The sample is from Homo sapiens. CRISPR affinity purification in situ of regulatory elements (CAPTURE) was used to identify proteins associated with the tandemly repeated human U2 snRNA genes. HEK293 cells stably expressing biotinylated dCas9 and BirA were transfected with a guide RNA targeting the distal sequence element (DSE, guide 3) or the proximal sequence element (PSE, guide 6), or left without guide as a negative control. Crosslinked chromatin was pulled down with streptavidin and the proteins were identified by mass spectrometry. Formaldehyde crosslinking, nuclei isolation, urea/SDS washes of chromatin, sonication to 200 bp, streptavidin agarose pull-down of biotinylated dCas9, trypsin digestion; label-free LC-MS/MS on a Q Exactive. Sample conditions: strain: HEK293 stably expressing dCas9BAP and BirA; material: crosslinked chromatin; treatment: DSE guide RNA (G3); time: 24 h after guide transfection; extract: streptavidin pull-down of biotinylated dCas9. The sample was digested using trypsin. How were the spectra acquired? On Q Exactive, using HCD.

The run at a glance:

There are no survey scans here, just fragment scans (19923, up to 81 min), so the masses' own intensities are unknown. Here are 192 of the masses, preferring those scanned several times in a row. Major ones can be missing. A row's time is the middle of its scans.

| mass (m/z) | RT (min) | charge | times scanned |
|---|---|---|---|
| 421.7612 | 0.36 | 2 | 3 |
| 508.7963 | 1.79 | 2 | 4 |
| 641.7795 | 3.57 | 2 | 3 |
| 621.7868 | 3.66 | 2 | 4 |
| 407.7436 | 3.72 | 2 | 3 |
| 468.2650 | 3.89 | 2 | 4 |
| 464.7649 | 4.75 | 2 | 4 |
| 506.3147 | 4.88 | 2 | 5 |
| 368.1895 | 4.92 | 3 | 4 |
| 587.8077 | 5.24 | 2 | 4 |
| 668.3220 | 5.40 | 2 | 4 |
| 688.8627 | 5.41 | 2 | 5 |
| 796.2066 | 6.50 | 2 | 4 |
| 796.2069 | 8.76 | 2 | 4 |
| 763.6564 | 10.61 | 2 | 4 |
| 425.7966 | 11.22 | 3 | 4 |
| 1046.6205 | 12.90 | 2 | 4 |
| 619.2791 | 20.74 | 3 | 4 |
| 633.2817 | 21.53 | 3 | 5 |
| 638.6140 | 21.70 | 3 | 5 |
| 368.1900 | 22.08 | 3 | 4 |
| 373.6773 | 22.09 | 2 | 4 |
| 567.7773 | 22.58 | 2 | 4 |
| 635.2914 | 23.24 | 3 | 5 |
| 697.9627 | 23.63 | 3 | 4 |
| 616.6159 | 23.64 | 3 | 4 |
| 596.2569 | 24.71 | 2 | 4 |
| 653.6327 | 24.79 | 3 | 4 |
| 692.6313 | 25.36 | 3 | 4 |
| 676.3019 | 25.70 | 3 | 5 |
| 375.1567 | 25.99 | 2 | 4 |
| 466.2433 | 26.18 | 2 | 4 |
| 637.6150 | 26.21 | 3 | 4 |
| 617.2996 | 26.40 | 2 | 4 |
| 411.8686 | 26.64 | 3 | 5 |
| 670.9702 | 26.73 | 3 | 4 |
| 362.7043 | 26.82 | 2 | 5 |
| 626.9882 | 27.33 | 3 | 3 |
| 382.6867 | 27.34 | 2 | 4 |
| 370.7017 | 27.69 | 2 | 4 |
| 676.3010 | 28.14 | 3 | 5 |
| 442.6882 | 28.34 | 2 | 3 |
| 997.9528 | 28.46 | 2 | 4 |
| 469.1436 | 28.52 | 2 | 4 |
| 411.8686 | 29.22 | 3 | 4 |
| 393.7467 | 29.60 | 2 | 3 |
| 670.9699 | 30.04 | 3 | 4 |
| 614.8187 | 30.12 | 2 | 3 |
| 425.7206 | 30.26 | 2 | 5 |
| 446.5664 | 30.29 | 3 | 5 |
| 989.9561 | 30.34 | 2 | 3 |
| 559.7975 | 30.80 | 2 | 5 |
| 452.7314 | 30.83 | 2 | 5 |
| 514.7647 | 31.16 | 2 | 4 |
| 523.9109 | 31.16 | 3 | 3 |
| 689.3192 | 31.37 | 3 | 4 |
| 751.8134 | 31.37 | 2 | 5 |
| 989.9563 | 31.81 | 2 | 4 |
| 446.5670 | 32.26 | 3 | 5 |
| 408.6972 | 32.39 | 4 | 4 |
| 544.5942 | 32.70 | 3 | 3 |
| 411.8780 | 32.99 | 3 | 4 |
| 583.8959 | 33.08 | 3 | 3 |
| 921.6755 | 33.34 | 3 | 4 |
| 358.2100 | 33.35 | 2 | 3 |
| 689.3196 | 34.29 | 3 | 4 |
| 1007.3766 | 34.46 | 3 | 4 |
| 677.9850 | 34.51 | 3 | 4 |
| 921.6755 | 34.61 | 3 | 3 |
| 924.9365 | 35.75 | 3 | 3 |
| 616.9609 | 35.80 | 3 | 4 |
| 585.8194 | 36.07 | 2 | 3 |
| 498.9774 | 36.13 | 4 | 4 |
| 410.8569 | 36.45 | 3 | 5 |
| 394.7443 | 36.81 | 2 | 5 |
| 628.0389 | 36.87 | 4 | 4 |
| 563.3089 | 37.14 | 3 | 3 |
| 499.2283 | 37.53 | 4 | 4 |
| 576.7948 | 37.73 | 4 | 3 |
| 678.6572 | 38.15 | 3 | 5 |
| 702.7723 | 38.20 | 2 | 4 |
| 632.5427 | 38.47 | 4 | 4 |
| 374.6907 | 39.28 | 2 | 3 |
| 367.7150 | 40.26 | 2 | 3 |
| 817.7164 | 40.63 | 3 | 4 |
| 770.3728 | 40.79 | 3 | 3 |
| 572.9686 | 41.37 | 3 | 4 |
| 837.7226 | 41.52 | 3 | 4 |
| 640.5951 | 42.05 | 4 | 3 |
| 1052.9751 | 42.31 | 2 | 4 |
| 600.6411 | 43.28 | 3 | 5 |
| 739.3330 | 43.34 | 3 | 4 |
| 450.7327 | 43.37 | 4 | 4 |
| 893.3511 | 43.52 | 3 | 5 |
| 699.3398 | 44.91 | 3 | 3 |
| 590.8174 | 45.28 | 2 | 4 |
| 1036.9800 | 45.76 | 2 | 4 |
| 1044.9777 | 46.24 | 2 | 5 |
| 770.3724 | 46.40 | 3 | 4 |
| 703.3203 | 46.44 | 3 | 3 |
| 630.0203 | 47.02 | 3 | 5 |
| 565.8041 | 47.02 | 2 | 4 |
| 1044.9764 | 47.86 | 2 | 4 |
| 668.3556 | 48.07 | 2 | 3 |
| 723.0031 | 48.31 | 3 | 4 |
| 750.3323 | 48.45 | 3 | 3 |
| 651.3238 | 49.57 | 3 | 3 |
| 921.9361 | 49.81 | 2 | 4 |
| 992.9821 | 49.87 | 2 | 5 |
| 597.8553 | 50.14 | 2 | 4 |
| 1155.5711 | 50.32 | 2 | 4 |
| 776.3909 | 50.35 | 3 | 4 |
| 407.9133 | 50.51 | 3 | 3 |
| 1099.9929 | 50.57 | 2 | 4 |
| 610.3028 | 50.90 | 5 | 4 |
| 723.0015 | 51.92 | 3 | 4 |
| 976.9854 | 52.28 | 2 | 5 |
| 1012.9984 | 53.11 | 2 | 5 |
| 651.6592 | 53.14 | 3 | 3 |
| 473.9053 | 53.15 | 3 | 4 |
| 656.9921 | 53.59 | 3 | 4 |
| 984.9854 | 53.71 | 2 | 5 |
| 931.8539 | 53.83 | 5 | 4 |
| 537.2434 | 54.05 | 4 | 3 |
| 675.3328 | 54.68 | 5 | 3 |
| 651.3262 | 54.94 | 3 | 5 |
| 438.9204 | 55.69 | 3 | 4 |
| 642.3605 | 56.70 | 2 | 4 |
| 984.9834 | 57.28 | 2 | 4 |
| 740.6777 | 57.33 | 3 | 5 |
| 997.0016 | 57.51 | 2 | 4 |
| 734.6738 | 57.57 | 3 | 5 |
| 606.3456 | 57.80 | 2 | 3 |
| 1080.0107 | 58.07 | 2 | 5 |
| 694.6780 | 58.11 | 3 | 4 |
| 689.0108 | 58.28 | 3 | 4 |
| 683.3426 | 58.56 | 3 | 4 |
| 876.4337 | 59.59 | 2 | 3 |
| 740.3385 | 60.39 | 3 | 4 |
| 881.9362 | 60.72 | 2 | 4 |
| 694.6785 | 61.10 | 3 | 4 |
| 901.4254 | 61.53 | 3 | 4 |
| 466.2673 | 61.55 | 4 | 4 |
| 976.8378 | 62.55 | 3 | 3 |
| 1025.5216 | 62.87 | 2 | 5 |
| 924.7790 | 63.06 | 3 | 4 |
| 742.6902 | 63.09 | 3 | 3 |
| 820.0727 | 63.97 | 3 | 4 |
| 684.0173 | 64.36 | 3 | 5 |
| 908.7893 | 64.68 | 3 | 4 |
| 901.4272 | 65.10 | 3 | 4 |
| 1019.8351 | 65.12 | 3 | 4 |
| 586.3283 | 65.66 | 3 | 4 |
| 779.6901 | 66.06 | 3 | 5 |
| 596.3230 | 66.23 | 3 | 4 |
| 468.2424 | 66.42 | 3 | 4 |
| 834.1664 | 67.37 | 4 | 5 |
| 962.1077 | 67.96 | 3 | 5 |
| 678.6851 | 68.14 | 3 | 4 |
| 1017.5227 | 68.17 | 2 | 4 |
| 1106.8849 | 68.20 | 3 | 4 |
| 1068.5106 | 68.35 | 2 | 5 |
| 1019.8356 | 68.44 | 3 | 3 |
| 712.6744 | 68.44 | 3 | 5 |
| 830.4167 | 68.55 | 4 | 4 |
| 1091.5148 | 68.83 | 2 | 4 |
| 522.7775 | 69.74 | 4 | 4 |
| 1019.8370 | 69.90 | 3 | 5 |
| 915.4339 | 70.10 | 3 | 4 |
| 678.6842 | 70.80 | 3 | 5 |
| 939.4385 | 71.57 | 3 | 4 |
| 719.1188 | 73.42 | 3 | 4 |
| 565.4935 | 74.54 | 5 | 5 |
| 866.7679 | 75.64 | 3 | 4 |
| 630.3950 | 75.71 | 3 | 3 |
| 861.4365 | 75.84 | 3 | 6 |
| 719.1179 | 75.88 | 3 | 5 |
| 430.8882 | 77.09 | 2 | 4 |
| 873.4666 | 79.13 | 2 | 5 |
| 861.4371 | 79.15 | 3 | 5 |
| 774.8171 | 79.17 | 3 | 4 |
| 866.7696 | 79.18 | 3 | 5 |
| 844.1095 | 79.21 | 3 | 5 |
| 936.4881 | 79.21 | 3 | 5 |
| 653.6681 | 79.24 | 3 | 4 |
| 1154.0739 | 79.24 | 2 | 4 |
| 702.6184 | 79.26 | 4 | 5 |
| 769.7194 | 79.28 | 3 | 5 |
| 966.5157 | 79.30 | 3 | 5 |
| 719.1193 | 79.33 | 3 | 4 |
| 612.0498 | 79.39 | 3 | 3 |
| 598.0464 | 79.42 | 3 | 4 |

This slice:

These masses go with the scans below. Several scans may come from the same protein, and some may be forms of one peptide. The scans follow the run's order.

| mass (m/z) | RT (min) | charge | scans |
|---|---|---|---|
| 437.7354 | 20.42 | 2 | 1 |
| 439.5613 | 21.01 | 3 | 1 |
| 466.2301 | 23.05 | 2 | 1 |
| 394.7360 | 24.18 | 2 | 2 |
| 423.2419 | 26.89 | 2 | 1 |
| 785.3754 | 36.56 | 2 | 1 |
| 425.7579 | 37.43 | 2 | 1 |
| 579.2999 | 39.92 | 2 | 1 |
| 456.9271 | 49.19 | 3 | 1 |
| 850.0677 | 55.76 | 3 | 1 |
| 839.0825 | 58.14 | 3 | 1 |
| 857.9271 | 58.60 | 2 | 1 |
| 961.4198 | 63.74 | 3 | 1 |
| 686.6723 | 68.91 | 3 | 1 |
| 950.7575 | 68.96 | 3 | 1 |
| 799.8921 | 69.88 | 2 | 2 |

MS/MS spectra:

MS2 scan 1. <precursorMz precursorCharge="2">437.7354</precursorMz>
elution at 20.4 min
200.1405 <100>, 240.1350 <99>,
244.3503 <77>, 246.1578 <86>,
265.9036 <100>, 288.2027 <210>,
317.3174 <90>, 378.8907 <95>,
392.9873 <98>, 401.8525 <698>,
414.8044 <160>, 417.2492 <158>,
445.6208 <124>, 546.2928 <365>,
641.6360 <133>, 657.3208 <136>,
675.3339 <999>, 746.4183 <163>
Annotated peaks: 288.2027 = y2 +LR, 417.2492 = y3 +E, 546.2928 = y4 +E, 675.3339 = y5 +E, 200.1405 = b2 +AK, 657.3208 = y5-H2O
Leading candidate: AKEEELR, 90% or AKEELER, 10%
Another sequence also explains some of the peaks.
From: KH domain-containing, RNA-binding, signal transduction-associated protein 1 (KHDRBS1, Q07666) (or a close relative)

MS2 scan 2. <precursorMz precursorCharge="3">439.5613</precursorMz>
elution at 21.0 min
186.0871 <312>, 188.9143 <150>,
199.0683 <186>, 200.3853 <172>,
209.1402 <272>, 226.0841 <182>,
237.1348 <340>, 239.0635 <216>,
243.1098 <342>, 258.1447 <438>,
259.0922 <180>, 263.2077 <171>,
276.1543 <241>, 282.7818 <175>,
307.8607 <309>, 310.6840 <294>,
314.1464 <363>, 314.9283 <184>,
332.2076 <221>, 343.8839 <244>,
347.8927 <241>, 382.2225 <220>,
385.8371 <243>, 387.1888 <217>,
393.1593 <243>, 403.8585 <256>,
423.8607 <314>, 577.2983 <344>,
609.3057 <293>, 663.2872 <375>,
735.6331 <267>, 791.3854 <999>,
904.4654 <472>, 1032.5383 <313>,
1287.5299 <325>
Annotated peaks: 276.1543 = y2 +EK, 663.2872 = y5 +EEE, 791.3854 = y6 +K, 904.4654 = y7 +I, 1032.5383 = y8 +Q, 609.3057 = y10^2+ +AN, 258.1447 = y2-H2O, 387.1888 = y3-H2O, 314.1464 = internal-ANQ
Leading candidate: VANQIKEEEEK, 99%
From: SEC23-interacting protein (SEC23IP, Q9Y6Y8)

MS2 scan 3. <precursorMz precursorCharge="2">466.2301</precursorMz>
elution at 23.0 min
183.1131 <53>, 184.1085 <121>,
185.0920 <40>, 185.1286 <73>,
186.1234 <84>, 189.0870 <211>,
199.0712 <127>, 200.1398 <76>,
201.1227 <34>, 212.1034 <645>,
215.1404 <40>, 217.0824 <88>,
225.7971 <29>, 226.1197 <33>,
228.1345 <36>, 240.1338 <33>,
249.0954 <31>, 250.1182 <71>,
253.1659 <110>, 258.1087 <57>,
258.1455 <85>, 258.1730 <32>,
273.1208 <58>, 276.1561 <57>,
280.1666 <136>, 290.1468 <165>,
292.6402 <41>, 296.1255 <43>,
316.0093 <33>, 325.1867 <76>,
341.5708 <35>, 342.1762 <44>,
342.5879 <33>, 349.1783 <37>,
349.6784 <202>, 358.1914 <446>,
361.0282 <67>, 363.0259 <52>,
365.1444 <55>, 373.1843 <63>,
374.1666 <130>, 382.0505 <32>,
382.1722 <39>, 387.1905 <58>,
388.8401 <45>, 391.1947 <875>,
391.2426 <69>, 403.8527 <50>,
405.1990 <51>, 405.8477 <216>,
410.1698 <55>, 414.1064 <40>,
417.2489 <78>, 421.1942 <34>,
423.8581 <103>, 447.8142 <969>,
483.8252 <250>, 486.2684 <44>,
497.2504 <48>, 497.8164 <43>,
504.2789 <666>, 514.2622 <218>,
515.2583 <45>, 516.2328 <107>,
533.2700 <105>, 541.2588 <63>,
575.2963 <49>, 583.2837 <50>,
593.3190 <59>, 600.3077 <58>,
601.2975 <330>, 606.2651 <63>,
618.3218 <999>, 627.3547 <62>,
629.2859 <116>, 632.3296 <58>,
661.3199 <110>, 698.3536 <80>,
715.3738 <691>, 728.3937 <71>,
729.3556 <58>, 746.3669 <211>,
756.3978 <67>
Annotated peaks: 290.1468 = y2 +DR, 391.1947 = y3 +T, 504.2789 = y4 +I, 618.3218 = y5 +N, 715.3738 = y6 +P, 358.1914 = y6^2+, 217.0824 = b2 +ES, 541.2588 = b5 +PNI, 273.1208 = y2-NH3, 373.1843 = y3-H2O, 374.1666 = y3-NH3, 486.2684 = y4-H2O, 600.3077 = y5-H2O, 601.2975 = y5-NH3, 698.3536 = y6-NH3, 349.6784 = y6-NH3^2+, 199.0712 = b2-H2O, 296.1255 = b3-H2O, 410.1698 = b4-H2O, 189.0870 = a2, 184.1085 = internal-PN-CO, 185.0920 = internal-SP, 200.1398 = internal-NI-CO, 212.1034 = internal-PN, 215.1404 = internal-IT, 228.1345 = internal-NI, 325.1867 = internal-PNI
Leading candidate: ESPNITDR, 99%
From: Isoleucine--tRNA ligase, cytoplasmic (IARS1, P41252)

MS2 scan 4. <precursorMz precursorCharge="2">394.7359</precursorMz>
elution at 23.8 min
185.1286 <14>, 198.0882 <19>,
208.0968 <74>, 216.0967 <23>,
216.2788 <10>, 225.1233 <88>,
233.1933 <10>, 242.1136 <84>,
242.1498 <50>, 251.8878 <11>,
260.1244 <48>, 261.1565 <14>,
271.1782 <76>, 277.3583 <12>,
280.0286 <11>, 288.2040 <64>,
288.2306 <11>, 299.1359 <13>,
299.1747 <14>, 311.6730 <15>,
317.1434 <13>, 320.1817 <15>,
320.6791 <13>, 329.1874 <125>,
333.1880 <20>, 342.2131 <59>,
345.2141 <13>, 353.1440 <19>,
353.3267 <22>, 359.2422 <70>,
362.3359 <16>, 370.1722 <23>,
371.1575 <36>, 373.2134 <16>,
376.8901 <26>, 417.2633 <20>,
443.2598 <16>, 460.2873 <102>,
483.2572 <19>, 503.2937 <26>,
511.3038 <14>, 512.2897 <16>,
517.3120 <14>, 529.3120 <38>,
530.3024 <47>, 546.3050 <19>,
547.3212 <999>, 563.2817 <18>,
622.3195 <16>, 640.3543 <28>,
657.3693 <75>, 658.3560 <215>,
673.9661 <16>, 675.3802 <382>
Annotated peaks: 288.2040 = y2 +LR, 359.2422 = y3 +A, 460.2873 = y4 +T, 547.3212 = y5 +S, 675.3802 = y6 +Q, 242.1498 = b2 +IQ, 329.1874 = b3 +S, 271.1782 = y2-NH3, 342.2131 = y3-NH3, 443.2598 = y4-NH3, 529.3120 = y5-H2O, 530.3024 = y5-NH3, 657.3693 = y6-H2O, 658.3560 = y6-NH3, 225.1233 = b2-NH3, 483.2572 = b5-H2O, 185.1286 = internal-AL, 198.0882 = internal-QS-H2O, 216.0967 = internal-QS, 242.1136 = internal-STA-H2O, 260.1244 = internal-STA
Leading candidate: IQSTALR, 99%
From: Acetyl-CoA carboxylase 1 (ACACA, Q13085)

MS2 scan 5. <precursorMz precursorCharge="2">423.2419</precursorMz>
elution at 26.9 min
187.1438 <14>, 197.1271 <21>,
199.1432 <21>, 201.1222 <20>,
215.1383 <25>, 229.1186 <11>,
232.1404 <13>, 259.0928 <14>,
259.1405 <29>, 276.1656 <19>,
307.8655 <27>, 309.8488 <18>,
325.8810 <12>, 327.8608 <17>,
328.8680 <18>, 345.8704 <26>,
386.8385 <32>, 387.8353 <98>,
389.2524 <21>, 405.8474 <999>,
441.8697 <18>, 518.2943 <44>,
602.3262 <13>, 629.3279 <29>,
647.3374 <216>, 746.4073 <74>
Annotated peaks: 276.1656 = y2 +TR, 389.2524 = y3 +L, 518.2943 = y4 +E, 647.3374 = y5 +E, 746.4073 = y6 +V, 199.1432 = b2 +VV, 259.1405 = y2-NH3, 629.3279 = y5-H2O
Leading candidate: VVEELTR, 99%
From: DNA damage-binding protein 1 (DDB1, Q16531) (or a close relative)

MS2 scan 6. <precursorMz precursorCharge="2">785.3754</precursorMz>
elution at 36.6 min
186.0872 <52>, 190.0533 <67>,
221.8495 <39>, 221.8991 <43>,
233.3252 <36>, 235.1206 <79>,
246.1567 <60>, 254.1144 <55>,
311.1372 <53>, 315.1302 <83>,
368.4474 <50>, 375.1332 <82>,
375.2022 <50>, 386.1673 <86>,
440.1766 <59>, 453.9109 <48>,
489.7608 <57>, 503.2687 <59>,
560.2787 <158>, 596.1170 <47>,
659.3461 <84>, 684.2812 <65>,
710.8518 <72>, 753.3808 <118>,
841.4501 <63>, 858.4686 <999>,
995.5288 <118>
Annotated peaks: 858.4686 = y8, 995.5288 = y9 +H, 190.0533 = b1 +[+42.0106]-M[+15.9949], 375.1332 = b3 +QG, 841.4501 = y8-NH3, 489.7608 = y9-NH3^2+, 254.1144 = b2-CH4SO, 311.1372 = b3-CH4SO, 440.1766 = b8-NH3^2+, 186.0872 = internal-QG, 235.1206 = internal-HP, 315.1302 = internal-QGE, 386.1673 = internal-QGEA
Leading candidate: [+42.0106]-M[+15.9949]QGEAHPSASLIDR, 90%
From: Transmembrane protein 209 (TMEM209, Q96SK2)

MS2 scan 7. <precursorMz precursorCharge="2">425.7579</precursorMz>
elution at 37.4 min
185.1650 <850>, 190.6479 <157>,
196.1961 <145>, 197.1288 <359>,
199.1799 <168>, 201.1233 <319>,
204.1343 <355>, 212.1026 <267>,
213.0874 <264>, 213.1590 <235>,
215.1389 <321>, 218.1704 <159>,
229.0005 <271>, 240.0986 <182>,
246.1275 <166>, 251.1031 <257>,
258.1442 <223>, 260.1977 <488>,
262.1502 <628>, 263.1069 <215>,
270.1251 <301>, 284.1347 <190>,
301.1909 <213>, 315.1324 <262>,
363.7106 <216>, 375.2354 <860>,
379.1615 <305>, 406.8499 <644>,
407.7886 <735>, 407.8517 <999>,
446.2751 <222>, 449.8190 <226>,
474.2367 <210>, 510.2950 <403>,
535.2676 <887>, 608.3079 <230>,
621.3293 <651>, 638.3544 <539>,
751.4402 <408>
Annotated peaks: 260.1977 = y2 +LK, 510.2950 = y4 +SY, 638.3544 = y5 +Q, 751.4402 = y6 +L, 213.1590 = b2 +VL, 621.3293 = y5-NH3, 185.1650 = a2, 379.1615 = internal-QSY
Leading candidate: VLQSYLK, 95%
From: Cytoplasmic dynein 2 heavy chain 1 (DYNC2H1, Q8NCM8)

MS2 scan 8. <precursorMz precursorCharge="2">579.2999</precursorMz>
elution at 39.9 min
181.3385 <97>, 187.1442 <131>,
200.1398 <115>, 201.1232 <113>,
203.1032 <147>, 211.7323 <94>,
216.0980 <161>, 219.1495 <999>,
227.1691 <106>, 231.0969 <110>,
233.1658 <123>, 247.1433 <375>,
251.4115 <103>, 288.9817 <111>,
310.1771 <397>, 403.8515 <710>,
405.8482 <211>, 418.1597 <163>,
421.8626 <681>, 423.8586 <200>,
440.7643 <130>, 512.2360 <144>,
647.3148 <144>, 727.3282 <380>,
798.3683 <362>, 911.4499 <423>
Annotated peaks: 310.1771 = y2 +YK, 512.2360 = y4 +SD, 727.3282 = y6 +TN, 798.3683 = y7 +A, 911.4499 = y8 +L, 247.1433 = b2 +VF, 219.1495 = a2, 216.0980 = internal-TN, 418.1597 = internal-TNSD
Leading candidate: VFLATNSDYK, 99%
From: Cytosolic purine 5'-nucleotidase (NT5C2, P49902)

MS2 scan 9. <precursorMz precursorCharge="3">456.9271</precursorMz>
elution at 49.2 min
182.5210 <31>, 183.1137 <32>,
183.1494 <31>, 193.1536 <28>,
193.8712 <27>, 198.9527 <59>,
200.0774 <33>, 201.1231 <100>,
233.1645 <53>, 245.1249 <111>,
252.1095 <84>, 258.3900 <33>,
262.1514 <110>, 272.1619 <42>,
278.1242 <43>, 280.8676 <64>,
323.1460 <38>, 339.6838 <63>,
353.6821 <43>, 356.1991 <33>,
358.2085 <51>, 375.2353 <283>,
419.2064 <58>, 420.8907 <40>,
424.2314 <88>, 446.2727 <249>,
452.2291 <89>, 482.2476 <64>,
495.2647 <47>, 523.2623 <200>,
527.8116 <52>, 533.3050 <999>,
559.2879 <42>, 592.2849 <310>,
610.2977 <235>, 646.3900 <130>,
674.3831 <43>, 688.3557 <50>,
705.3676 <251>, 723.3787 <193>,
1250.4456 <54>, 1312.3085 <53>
Annotated peaks: 262.1514 = y2 +SR, 375.2353 = y3 +L, 446.2727 = y4 +A, 533.3050 = y5 +S, 646.3900 = y6 +I, 201.1231 = b2 +SI, 452.2291 = b4 +NH, 523.2623 = b5 +A, 610.2977 = b6 +S, 723.3787 = b7 +L, 245.1249 = y2-NH3, 358.2085 = y3-NH3, 183.1137 = b2-H2O, 592.2849 = b6-H2O, 705.3676 = b7-H2O, 353.6821 = b7-NH3^2+, 424.2314 = a4, 495.2647 = a5, 252.1095 = internal-NH, 272.1619 = internal-ASL, 323.1460 = internal-NHA
Leading candidate: SINHASLISALSR, 99%
From: Exportin-6 (XPO6, Q96QU8)

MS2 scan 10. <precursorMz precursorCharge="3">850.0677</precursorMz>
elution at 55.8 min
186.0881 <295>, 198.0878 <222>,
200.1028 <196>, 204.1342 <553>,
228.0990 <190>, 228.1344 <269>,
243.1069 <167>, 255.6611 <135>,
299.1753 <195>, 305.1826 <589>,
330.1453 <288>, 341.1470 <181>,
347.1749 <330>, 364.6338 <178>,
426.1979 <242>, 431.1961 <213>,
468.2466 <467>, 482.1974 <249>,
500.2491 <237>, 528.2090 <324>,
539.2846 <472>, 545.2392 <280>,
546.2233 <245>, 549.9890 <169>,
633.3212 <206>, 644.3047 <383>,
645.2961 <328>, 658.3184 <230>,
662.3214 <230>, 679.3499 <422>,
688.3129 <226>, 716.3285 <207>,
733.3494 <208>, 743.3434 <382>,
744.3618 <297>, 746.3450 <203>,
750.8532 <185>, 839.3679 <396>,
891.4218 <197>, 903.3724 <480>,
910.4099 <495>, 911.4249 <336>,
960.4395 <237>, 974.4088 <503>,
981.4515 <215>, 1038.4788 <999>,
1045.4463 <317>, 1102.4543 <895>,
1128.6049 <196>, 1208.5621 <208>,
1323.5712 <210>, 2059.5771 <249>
Annotated peaks: 204.1342 = y2 +GK, 305.1826 = y3 +T, 468.2466 = y4 +Y, 539.2846 = y5 +A, 743.3434 = y7 +GM[+15.9949], 903.3724 = y8 +C[+57.0215], 974.4088 = y9 +A, 1045.4463 = y10 +A, 1102.4543 = y11 +G, 200.1028 = b2 +QA, 347.1749 = b3 +F, 662.3214 = b6 +TDV, 733.3494 = b7 +A, 891.4218 = b9 +TG, 839.3679 = y8-CH4SO, 910.4099 = y9-CH4SO, 981.4515 = y10-CH4SO, 330.1453 = b3-NH3, 431.1961 = b4-NH3, 545.2392 = b5-H2O, 546.2233 = b5-NH3, 644.3047 = b6-H2O, 645.2961 = b6-NH3, 716.3285 = b7-NH3, 960.4395 = b10-H2O, 186.0881 = internal-GQ, 228.1344 = internal-GLG, 243.1069 = internal-GQG
Leading candidate: QAFTDVATGSLGQGLGAAC[+57.0215]GM[+15.9949]AYTGK, 99%
From: Transketolase (TKT, P29401)

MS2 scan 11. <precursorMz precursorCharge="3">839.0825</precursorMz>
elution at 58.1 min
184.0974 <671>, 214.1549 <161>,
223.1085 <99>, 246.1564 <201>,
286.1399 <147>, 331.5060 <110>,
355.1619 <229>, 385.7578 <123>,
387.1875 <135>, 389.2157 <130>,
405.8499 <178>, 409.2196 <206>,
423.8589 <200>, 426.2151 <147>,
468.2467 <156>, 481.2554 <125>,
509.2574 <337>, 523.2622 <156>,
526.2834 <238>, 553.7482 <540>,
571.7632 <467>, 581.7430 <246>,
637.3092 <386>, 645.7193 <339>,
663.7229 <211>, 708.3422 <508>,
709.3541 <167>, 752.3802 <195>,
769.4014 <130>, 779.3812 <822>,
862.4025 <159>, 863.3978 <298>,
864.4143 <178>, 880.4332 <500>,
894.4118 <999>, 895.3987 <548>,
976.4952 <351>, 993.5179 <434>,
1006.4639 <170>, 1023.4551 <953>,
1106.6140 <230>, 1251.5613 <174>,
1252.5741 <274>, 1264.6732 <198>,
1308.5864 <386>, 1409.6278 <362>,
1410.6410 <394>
Annotated peaks: 246.1564 = y2 +AR, 409.2196 = y3 +Y, 523.2622 = y4 +N, 637.3092 = y5 +N, 708.3422 = y6 +A, 779.3812 = y7 +A, 894.4118 = y8 +D, 1023.4551 = y9 +E, 1251.5613 = y10 +K[+100.0160], 1308.5864 = y11 +G, 1409.6278 = y12 +T, 389.2157 = b3 +QLF, 526.2834 = b4 +H, 752.3802 = b6 +PE, 880.4332 = b7 +Q, 993.5179 = b8 +L, 1106.6140 = b9 +I, 1264.6732 = b11 +TG, 509.2574 = b4-NH3, 863.3978 = b7-NH3, 976.4952 = b8-NH3, 214.1549 = a2, 286.1399 = internal-GK[+100.0160], 355.1619 = internal-PEQ, 387.1875 = internal-TGK[+100.0160], 468.2467 = internal-PEQL, 1410.6410 = y12 iso1
Leading candidate: QLFHPEQLITGK[+100.0160]EDAANNYAR, 90%
From: Tubulin alpha-1A chain (TUBA1A, Q71U36) (or a close relative)

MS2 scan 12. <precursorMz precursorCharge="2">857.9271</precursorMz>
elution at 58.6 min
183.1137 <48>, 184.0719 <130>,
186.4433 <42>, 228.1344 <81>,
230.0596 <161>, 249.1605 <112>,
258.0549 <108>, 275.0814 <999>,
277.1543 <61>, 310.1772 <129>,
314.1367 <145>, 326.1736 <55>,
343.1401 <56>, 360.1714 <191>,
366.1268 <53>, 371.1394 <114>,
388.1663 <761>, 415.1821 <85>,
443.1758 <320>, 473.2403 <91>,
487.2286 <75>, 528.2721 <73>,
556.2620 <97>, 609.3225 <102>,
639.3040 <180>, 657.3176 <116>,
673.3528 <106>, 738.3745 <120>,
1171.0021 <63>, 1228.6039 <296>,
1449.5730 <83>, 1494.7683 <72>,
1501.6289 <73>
Annotated peaks: 310.1772 = y2 +YK, 473.2403 = y3 +Y, 673.3528 = y5 +TV, 1228.6039 = y10, 275.0814 = b2 +C[+57.0215]N, 388.1663 = b3 +L, 487.2286 = b4 +V, 258.0549 = b2-NH3, 371.1394 = b3-NH3, 360.1714 = a3, 228.1344 = internal-NL, 314.1367 = internal-PTD, 443.1758 = internal-PTDE, 556.2620 = internal-PTDEI
Leading candidate: C[+57.0215]NLVPTDEITVYYK, 90%
From: Isoleucine--tRNA ligase, cytoplasmic (IARS1, P41252)

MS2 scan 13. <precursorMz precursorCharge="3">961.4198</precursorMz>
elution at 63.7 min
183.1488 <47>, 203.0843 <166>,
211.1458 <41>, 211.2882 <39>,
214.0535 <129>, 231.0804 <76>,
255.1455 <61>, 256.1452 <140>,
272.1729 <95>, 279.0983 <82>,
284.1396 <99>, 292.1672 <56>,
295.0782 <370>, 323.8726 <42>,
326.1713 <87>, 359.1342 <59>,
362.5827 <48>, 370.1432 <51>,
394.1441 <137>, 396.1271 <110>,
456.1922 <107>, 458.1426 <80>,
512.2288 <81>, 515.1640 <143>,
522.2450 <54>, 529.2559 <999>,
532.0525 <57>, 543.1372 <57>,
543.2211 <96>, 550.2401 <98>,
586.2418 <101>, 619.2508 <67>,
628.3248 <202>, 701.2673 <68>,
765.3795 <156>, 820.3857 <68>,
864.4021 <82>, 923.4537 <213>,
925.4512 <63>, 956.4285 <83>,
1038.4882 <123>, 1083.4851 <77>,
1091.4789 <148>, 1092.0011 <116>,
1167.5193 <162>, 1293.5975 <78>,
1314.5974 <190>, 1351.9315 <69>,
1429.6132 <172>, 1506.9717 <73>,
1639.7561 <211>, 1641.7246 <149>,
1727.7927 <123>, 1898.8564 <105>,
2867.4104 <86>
Annotated peaks: 272.1729 = y2 +PR, 529.2559 = y4 +PC[+57.0215], 628.3248 = y5 +V, 765.3795 = y6 +H, 923.4537 = y8 +SA, 1038.4882 = y9 +D, 1167.5193 = y10 +E, 1314.5974 = y11 +F, 1429.6132 = y12 +D, 1639.7561 = y14 +PI, 820.3857 = y14^2+, 1898.8564 = y17 +GDS, 1091.4789 = y19^2+ +PW, 295.0782 = b2 +M[+15.9949]M[+15.9949], 458.1426 = b3 +Y, 515.1640 = b4 +G, 701.2673 = b6 +VS, 255.1455 = y2-NH3, 512.2288 = y4-NH3, 231.0804 = b2-CH4SO, 394.1441 = b3-CH4SO, 183.1488 = internal-PI-CO, 211.1458 = internal-PI, 256.1452 = internal-PW-CO, 284.1396 = internal-PW, 326.1713 = internal-PID, 359.1342 = internal-WGD, 456.1922 = internal-PWGD, 543.2211 = internal-PWGDS
Leading candidate: M[+15.9949]M[+15.9949]YGVSPWGDSPIDFEDSAHVPC[+57.0215]PR, 99%
From: Acetyl-CoA carboxylase 1 (ACACA, Q13085)

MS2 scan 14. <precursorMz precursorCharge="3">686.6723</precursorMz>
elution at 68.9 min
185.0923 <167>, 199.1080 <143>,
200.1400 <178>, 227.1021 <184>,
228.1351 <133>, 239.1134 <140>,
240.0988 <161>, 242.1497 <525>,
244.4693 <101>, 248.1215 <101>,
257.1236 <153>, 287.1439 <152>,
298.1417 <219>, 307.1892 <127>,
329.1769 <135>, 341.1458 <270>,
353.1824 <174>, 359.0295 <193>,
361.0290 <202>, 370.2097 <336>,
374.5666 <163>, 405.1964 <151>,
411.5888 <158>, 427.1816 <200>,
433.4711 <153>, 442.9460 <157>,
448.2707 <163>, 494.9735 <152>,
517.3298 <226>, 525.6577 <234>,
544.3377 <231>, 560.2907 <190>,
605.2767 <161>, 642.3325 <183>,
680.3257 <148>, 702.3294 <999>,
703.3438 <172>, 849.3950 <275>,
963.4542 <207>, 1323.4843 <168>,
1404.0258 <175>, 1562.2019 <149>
Annotated peaks: 405.1964 = y3 +EEK, 605.2767 = y5 +AE, 702.3294 = y6 +P, 849.3950 = y7 +F, 963.4542 = y8 +N, 287.1439 = b2 +[+42.0106]-ML, 642.3325 = b5 +QQV, 298.1417 = internal-PAE, 341.1458 = internal-PEN, 370.2097 = internal-LQQ, 427.1816 = internal-PAEE
Leading candidate: [+42.0106]-MLQQVPENINFPAEEEK, 90%
From: Isoleucine--tRNA ligase, cytoplasmic (IARS1, P41252)

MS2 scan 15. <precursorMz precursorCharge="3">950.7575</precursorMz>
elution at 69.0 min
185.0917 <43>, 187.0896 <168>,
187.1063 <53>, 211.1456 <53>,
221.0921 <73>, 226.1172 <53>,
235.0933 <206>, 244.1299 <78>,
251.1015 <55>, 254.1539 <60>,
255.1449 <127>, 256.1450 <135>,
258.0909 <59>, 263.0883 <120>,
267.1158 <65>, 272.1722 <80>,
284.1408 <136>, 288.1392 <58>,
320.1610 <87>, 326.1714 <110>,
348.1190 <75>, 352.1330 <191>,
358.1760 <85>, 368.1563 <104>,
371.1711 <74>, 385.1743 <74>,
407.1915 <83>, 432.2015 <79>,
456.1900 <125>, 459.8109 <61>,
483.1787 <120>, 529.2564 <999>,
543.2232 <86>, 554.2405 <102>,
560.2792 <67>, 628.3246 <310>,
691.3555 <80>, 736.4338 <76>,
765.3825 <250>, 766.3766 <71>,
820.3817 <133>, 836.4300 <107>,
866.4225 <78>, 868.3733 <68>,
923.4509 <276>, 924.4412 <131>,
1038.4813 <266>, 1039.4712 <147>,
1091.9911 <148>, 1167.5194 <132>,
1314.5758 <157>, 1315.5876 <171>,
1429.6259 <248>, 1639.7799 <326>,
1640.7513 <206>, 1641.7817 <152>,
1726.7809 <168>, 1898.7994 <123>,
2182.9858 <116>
Against scan 13, the neutral mass is about 31.99 Da lighter. Recurring here: that scan's y6, y8, y9, y10, y11, y12, y14 and y14^2+. Shifted by that mass: that scan's b2 to 263.0883, b4 to 483.1787.
Annotated peaks: 272.1722 = y2 +PR, 432.2015 = y3 +C[+57.0215], 529.2564 = y4 +P, 628.3246 = y5 +V, 765.3825 = y6 +H, 836.4300 = y7 +A, 923.4509 = y8 +S, 1038.4813 = y9 +D, 1167.5194 = y10 +E, 1314.5758 = y11 +F, 1429.6259 = y12 +D, 1639.7799 = y14 +PI, 820.3817 = y14^2+, 1726.7809 = y15 +S, 1898.7994 = y17 +GD, 263.0883 = b2 +MM, 483.1787 = b4 +YG, 255.1449 = y2-NH3, 235.0933 = a2, 185.0917 = internal-SP, 187.1063 = internal-VS, 211.1456 = internal-PI, 221.0921 = internal-YG, 226.1172 = internal-GVS-H2O, 244.1299 = internal-GVS, 256.1450 = internal-PW-CO, 258.0909 = internal-PC[+57.0215], 284.1408 = internal-PW, 320.1610 = internal-YGV, 326.1714 = internal-PID, 352.1330 = internal-MYG, 371.1711 = internal-SPW, 407.1915 = internal-YGVS, 456.1900 = internal-PWGD, 543.2232 = internal-PWGDS, 1315.5876 = y11 iso1
Leading candidate: MMYGVSPWGDSPIDFEDSAHVPC[+57.0215]PR, 99%
From: Acetyl-CoA carboxylase 1 (ACACA, Q13085)

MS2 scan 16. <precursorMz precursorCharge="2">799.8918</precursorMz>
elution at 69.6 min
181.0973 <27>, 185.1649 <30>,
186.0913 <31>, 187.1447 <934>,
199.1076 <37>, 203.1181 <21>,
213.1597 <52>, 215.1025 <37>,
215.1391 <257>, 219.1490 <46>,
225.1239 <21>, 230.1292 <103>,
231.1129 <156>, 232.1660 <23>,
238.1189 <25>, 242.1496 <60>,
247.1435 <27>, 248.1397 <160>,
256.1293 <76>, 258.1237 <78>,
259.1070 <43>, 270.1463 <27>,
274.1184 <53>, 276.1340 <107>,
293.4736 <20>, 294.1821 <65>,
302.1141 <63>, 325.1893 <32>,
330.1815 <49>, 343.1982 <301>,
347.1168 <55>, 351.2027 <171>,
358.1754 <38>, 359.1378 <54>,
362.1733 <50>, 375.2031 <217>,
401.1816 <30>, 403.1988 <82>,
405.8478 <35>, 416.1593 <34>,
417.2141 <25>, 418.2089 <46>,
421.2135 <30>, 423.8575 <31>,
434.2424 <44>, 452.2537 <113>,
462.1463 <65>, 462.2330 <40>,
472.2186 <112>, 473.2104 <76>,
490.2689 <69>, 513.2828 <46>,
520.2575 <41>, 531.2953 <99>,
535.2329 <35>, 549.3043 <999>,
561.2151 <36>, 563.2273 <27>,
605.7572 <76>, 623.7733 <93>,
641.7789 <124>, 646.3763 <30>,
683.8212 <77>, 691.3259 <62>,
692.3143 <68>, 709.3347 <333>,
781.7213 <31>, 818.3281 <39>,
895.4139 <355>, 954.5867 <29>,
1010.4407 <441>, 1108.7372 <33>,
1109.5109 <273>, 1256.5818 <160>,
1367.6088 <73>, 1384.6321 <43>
Annotated peaks: 294.1821 = y2 +FK, 351.2027 = y3 +G, 452.2537 = y4 +T, 549.3043 = y5 +P, 709.3347 = y6 +C[+57.0215], 895.4139 = y7 +W, 1010.4407 = y8 +D, 1109.5109 = y9 +V, 1256.5818 = y10 +F, 1384.6321 = y11 +Q, 215.1391 = b2 +TI, 343.1982 = b3 +Q, 490.2689 = b4 +F, 434.2424 = y4-H2O, 531.2953 = y5-H2O, 691.3259 = y6-H2O, 692.3143 = y6-NH3, 1367.6088 = y11-NH3, 683.8212 = y11-H2O^2+, 325.1893 = b3-H2O, 187.1447 = a2, 181.0973 = internal-PT-H2O, 199.1076 = internal-PT, 215.1025 = internal-VD, 219.1490 = internal-FV-CO, 238.1189 = internal-PTG-H2O, 242.1496 = internal-IQ, 247.1435 = internal-FV, 248.1397 = internal-QF-CO, 256.1293 = internal-PTG, 274.1184 = internal-DW-CO, 276.1340 = internal-QF, 302.1141 = internal-DW, 347.1168 = internal-WC[+57.0215], 359.1378 = internal-C[+57.0215]PT, 362.1733 = internal-FVD, 375.2031 = internal-QFV, 401.1816 = internal-VDW, 403.1988 = internal-PTGF, 416.1593 = internal-C[+57.0215]PTG, 462.1463 = internal-DWC[+57.0215], 561.2151 = internal-VDWC[+57.0215]
Leading candidate: TIQFVDWC[+57.0215]PTGFK, 99%
From: Tubulin alpha-1A chain (TUBA1A, Q71U36) (or a close relative)

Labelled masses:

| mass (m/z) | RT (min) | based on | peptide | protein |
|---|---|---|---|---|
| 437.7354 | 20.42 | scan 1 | AKEEELR | KHDRBS1 (or a close relative) |
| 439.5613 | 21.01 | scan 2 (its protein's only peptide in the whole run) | VANQIKEEEEK | SEC23IP (rests on one peptide) |
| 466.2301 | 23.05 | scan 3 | ESPNITDR | IARS1 |
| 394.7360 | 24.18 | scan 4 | IQSTALR | ACACA |
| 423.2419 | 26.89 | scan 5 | VVEELTR | DDB1 (or a close relative) |
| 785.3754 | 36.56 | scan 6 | [+42.0106]-M[+15.9949]QGEAHPSASLIDR | TMEM209 |
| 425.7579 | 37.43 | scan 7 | VLQSYLK | DYNC2H1 |
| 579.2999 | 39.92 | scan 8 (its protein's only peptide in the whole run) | VFLATNSDYK | NT5C2 (rests on one peptide) |
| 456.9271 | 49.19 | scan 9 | SINHASLISALSR | XPO6 |
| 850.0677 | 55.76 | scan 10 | QAFTDVATGSLGQGLGAAC[+57.0215]GM[+15.9949]AYTGK | TKT |
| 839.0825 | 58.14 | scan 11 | QLFHPEQLITGK[+100.0160]EDAANNYAR | TUBA1A (or a close relative) |
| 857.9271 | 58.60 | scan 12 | C[+57.0215]NLVPTDEITVYYK | IARS1 |
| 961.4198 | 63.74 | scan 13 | M[+15.9949]M[+15.9949]YGVSPWGDSPIDFEDSAHVPC[+57.0215]PR | ACACA |
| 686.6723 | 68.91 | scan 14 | [+42.0106]-MLQQVPENINFPAEEEK | IARS1 |
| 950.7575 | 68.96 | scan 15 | MMYGVSPWGDSPIDFEDSAHVPC[+57.0215]PR | ACACA |
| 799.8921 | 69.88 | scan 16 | TIQFVDWC[+57.0215]PTGFK | TUBA1A (or a close relative) |

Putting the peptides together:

- Scans 3, 12 and 14: 3 peptides of Isoleucine--tRNA ligase, cytoplasmic (IARS1, P41252). These scans cover residues 1-17, 687-694 and 1001-1014 of its 1262 residues.
- Scans 4, 13 and 15: 2 peptides of Acetyl-CoA carboxylase 1 (ACACA, Q13085). These scans cover residues 478-502 and 839-845 of its 2346 residues.
- Scans 11 and 16: 2 peptides of Tubulin alpha-1A chain (TUBA1A, Q71U36). These scans cover residues 85-105 and 340-352 of its 451 residues. Each could also come from a close relative.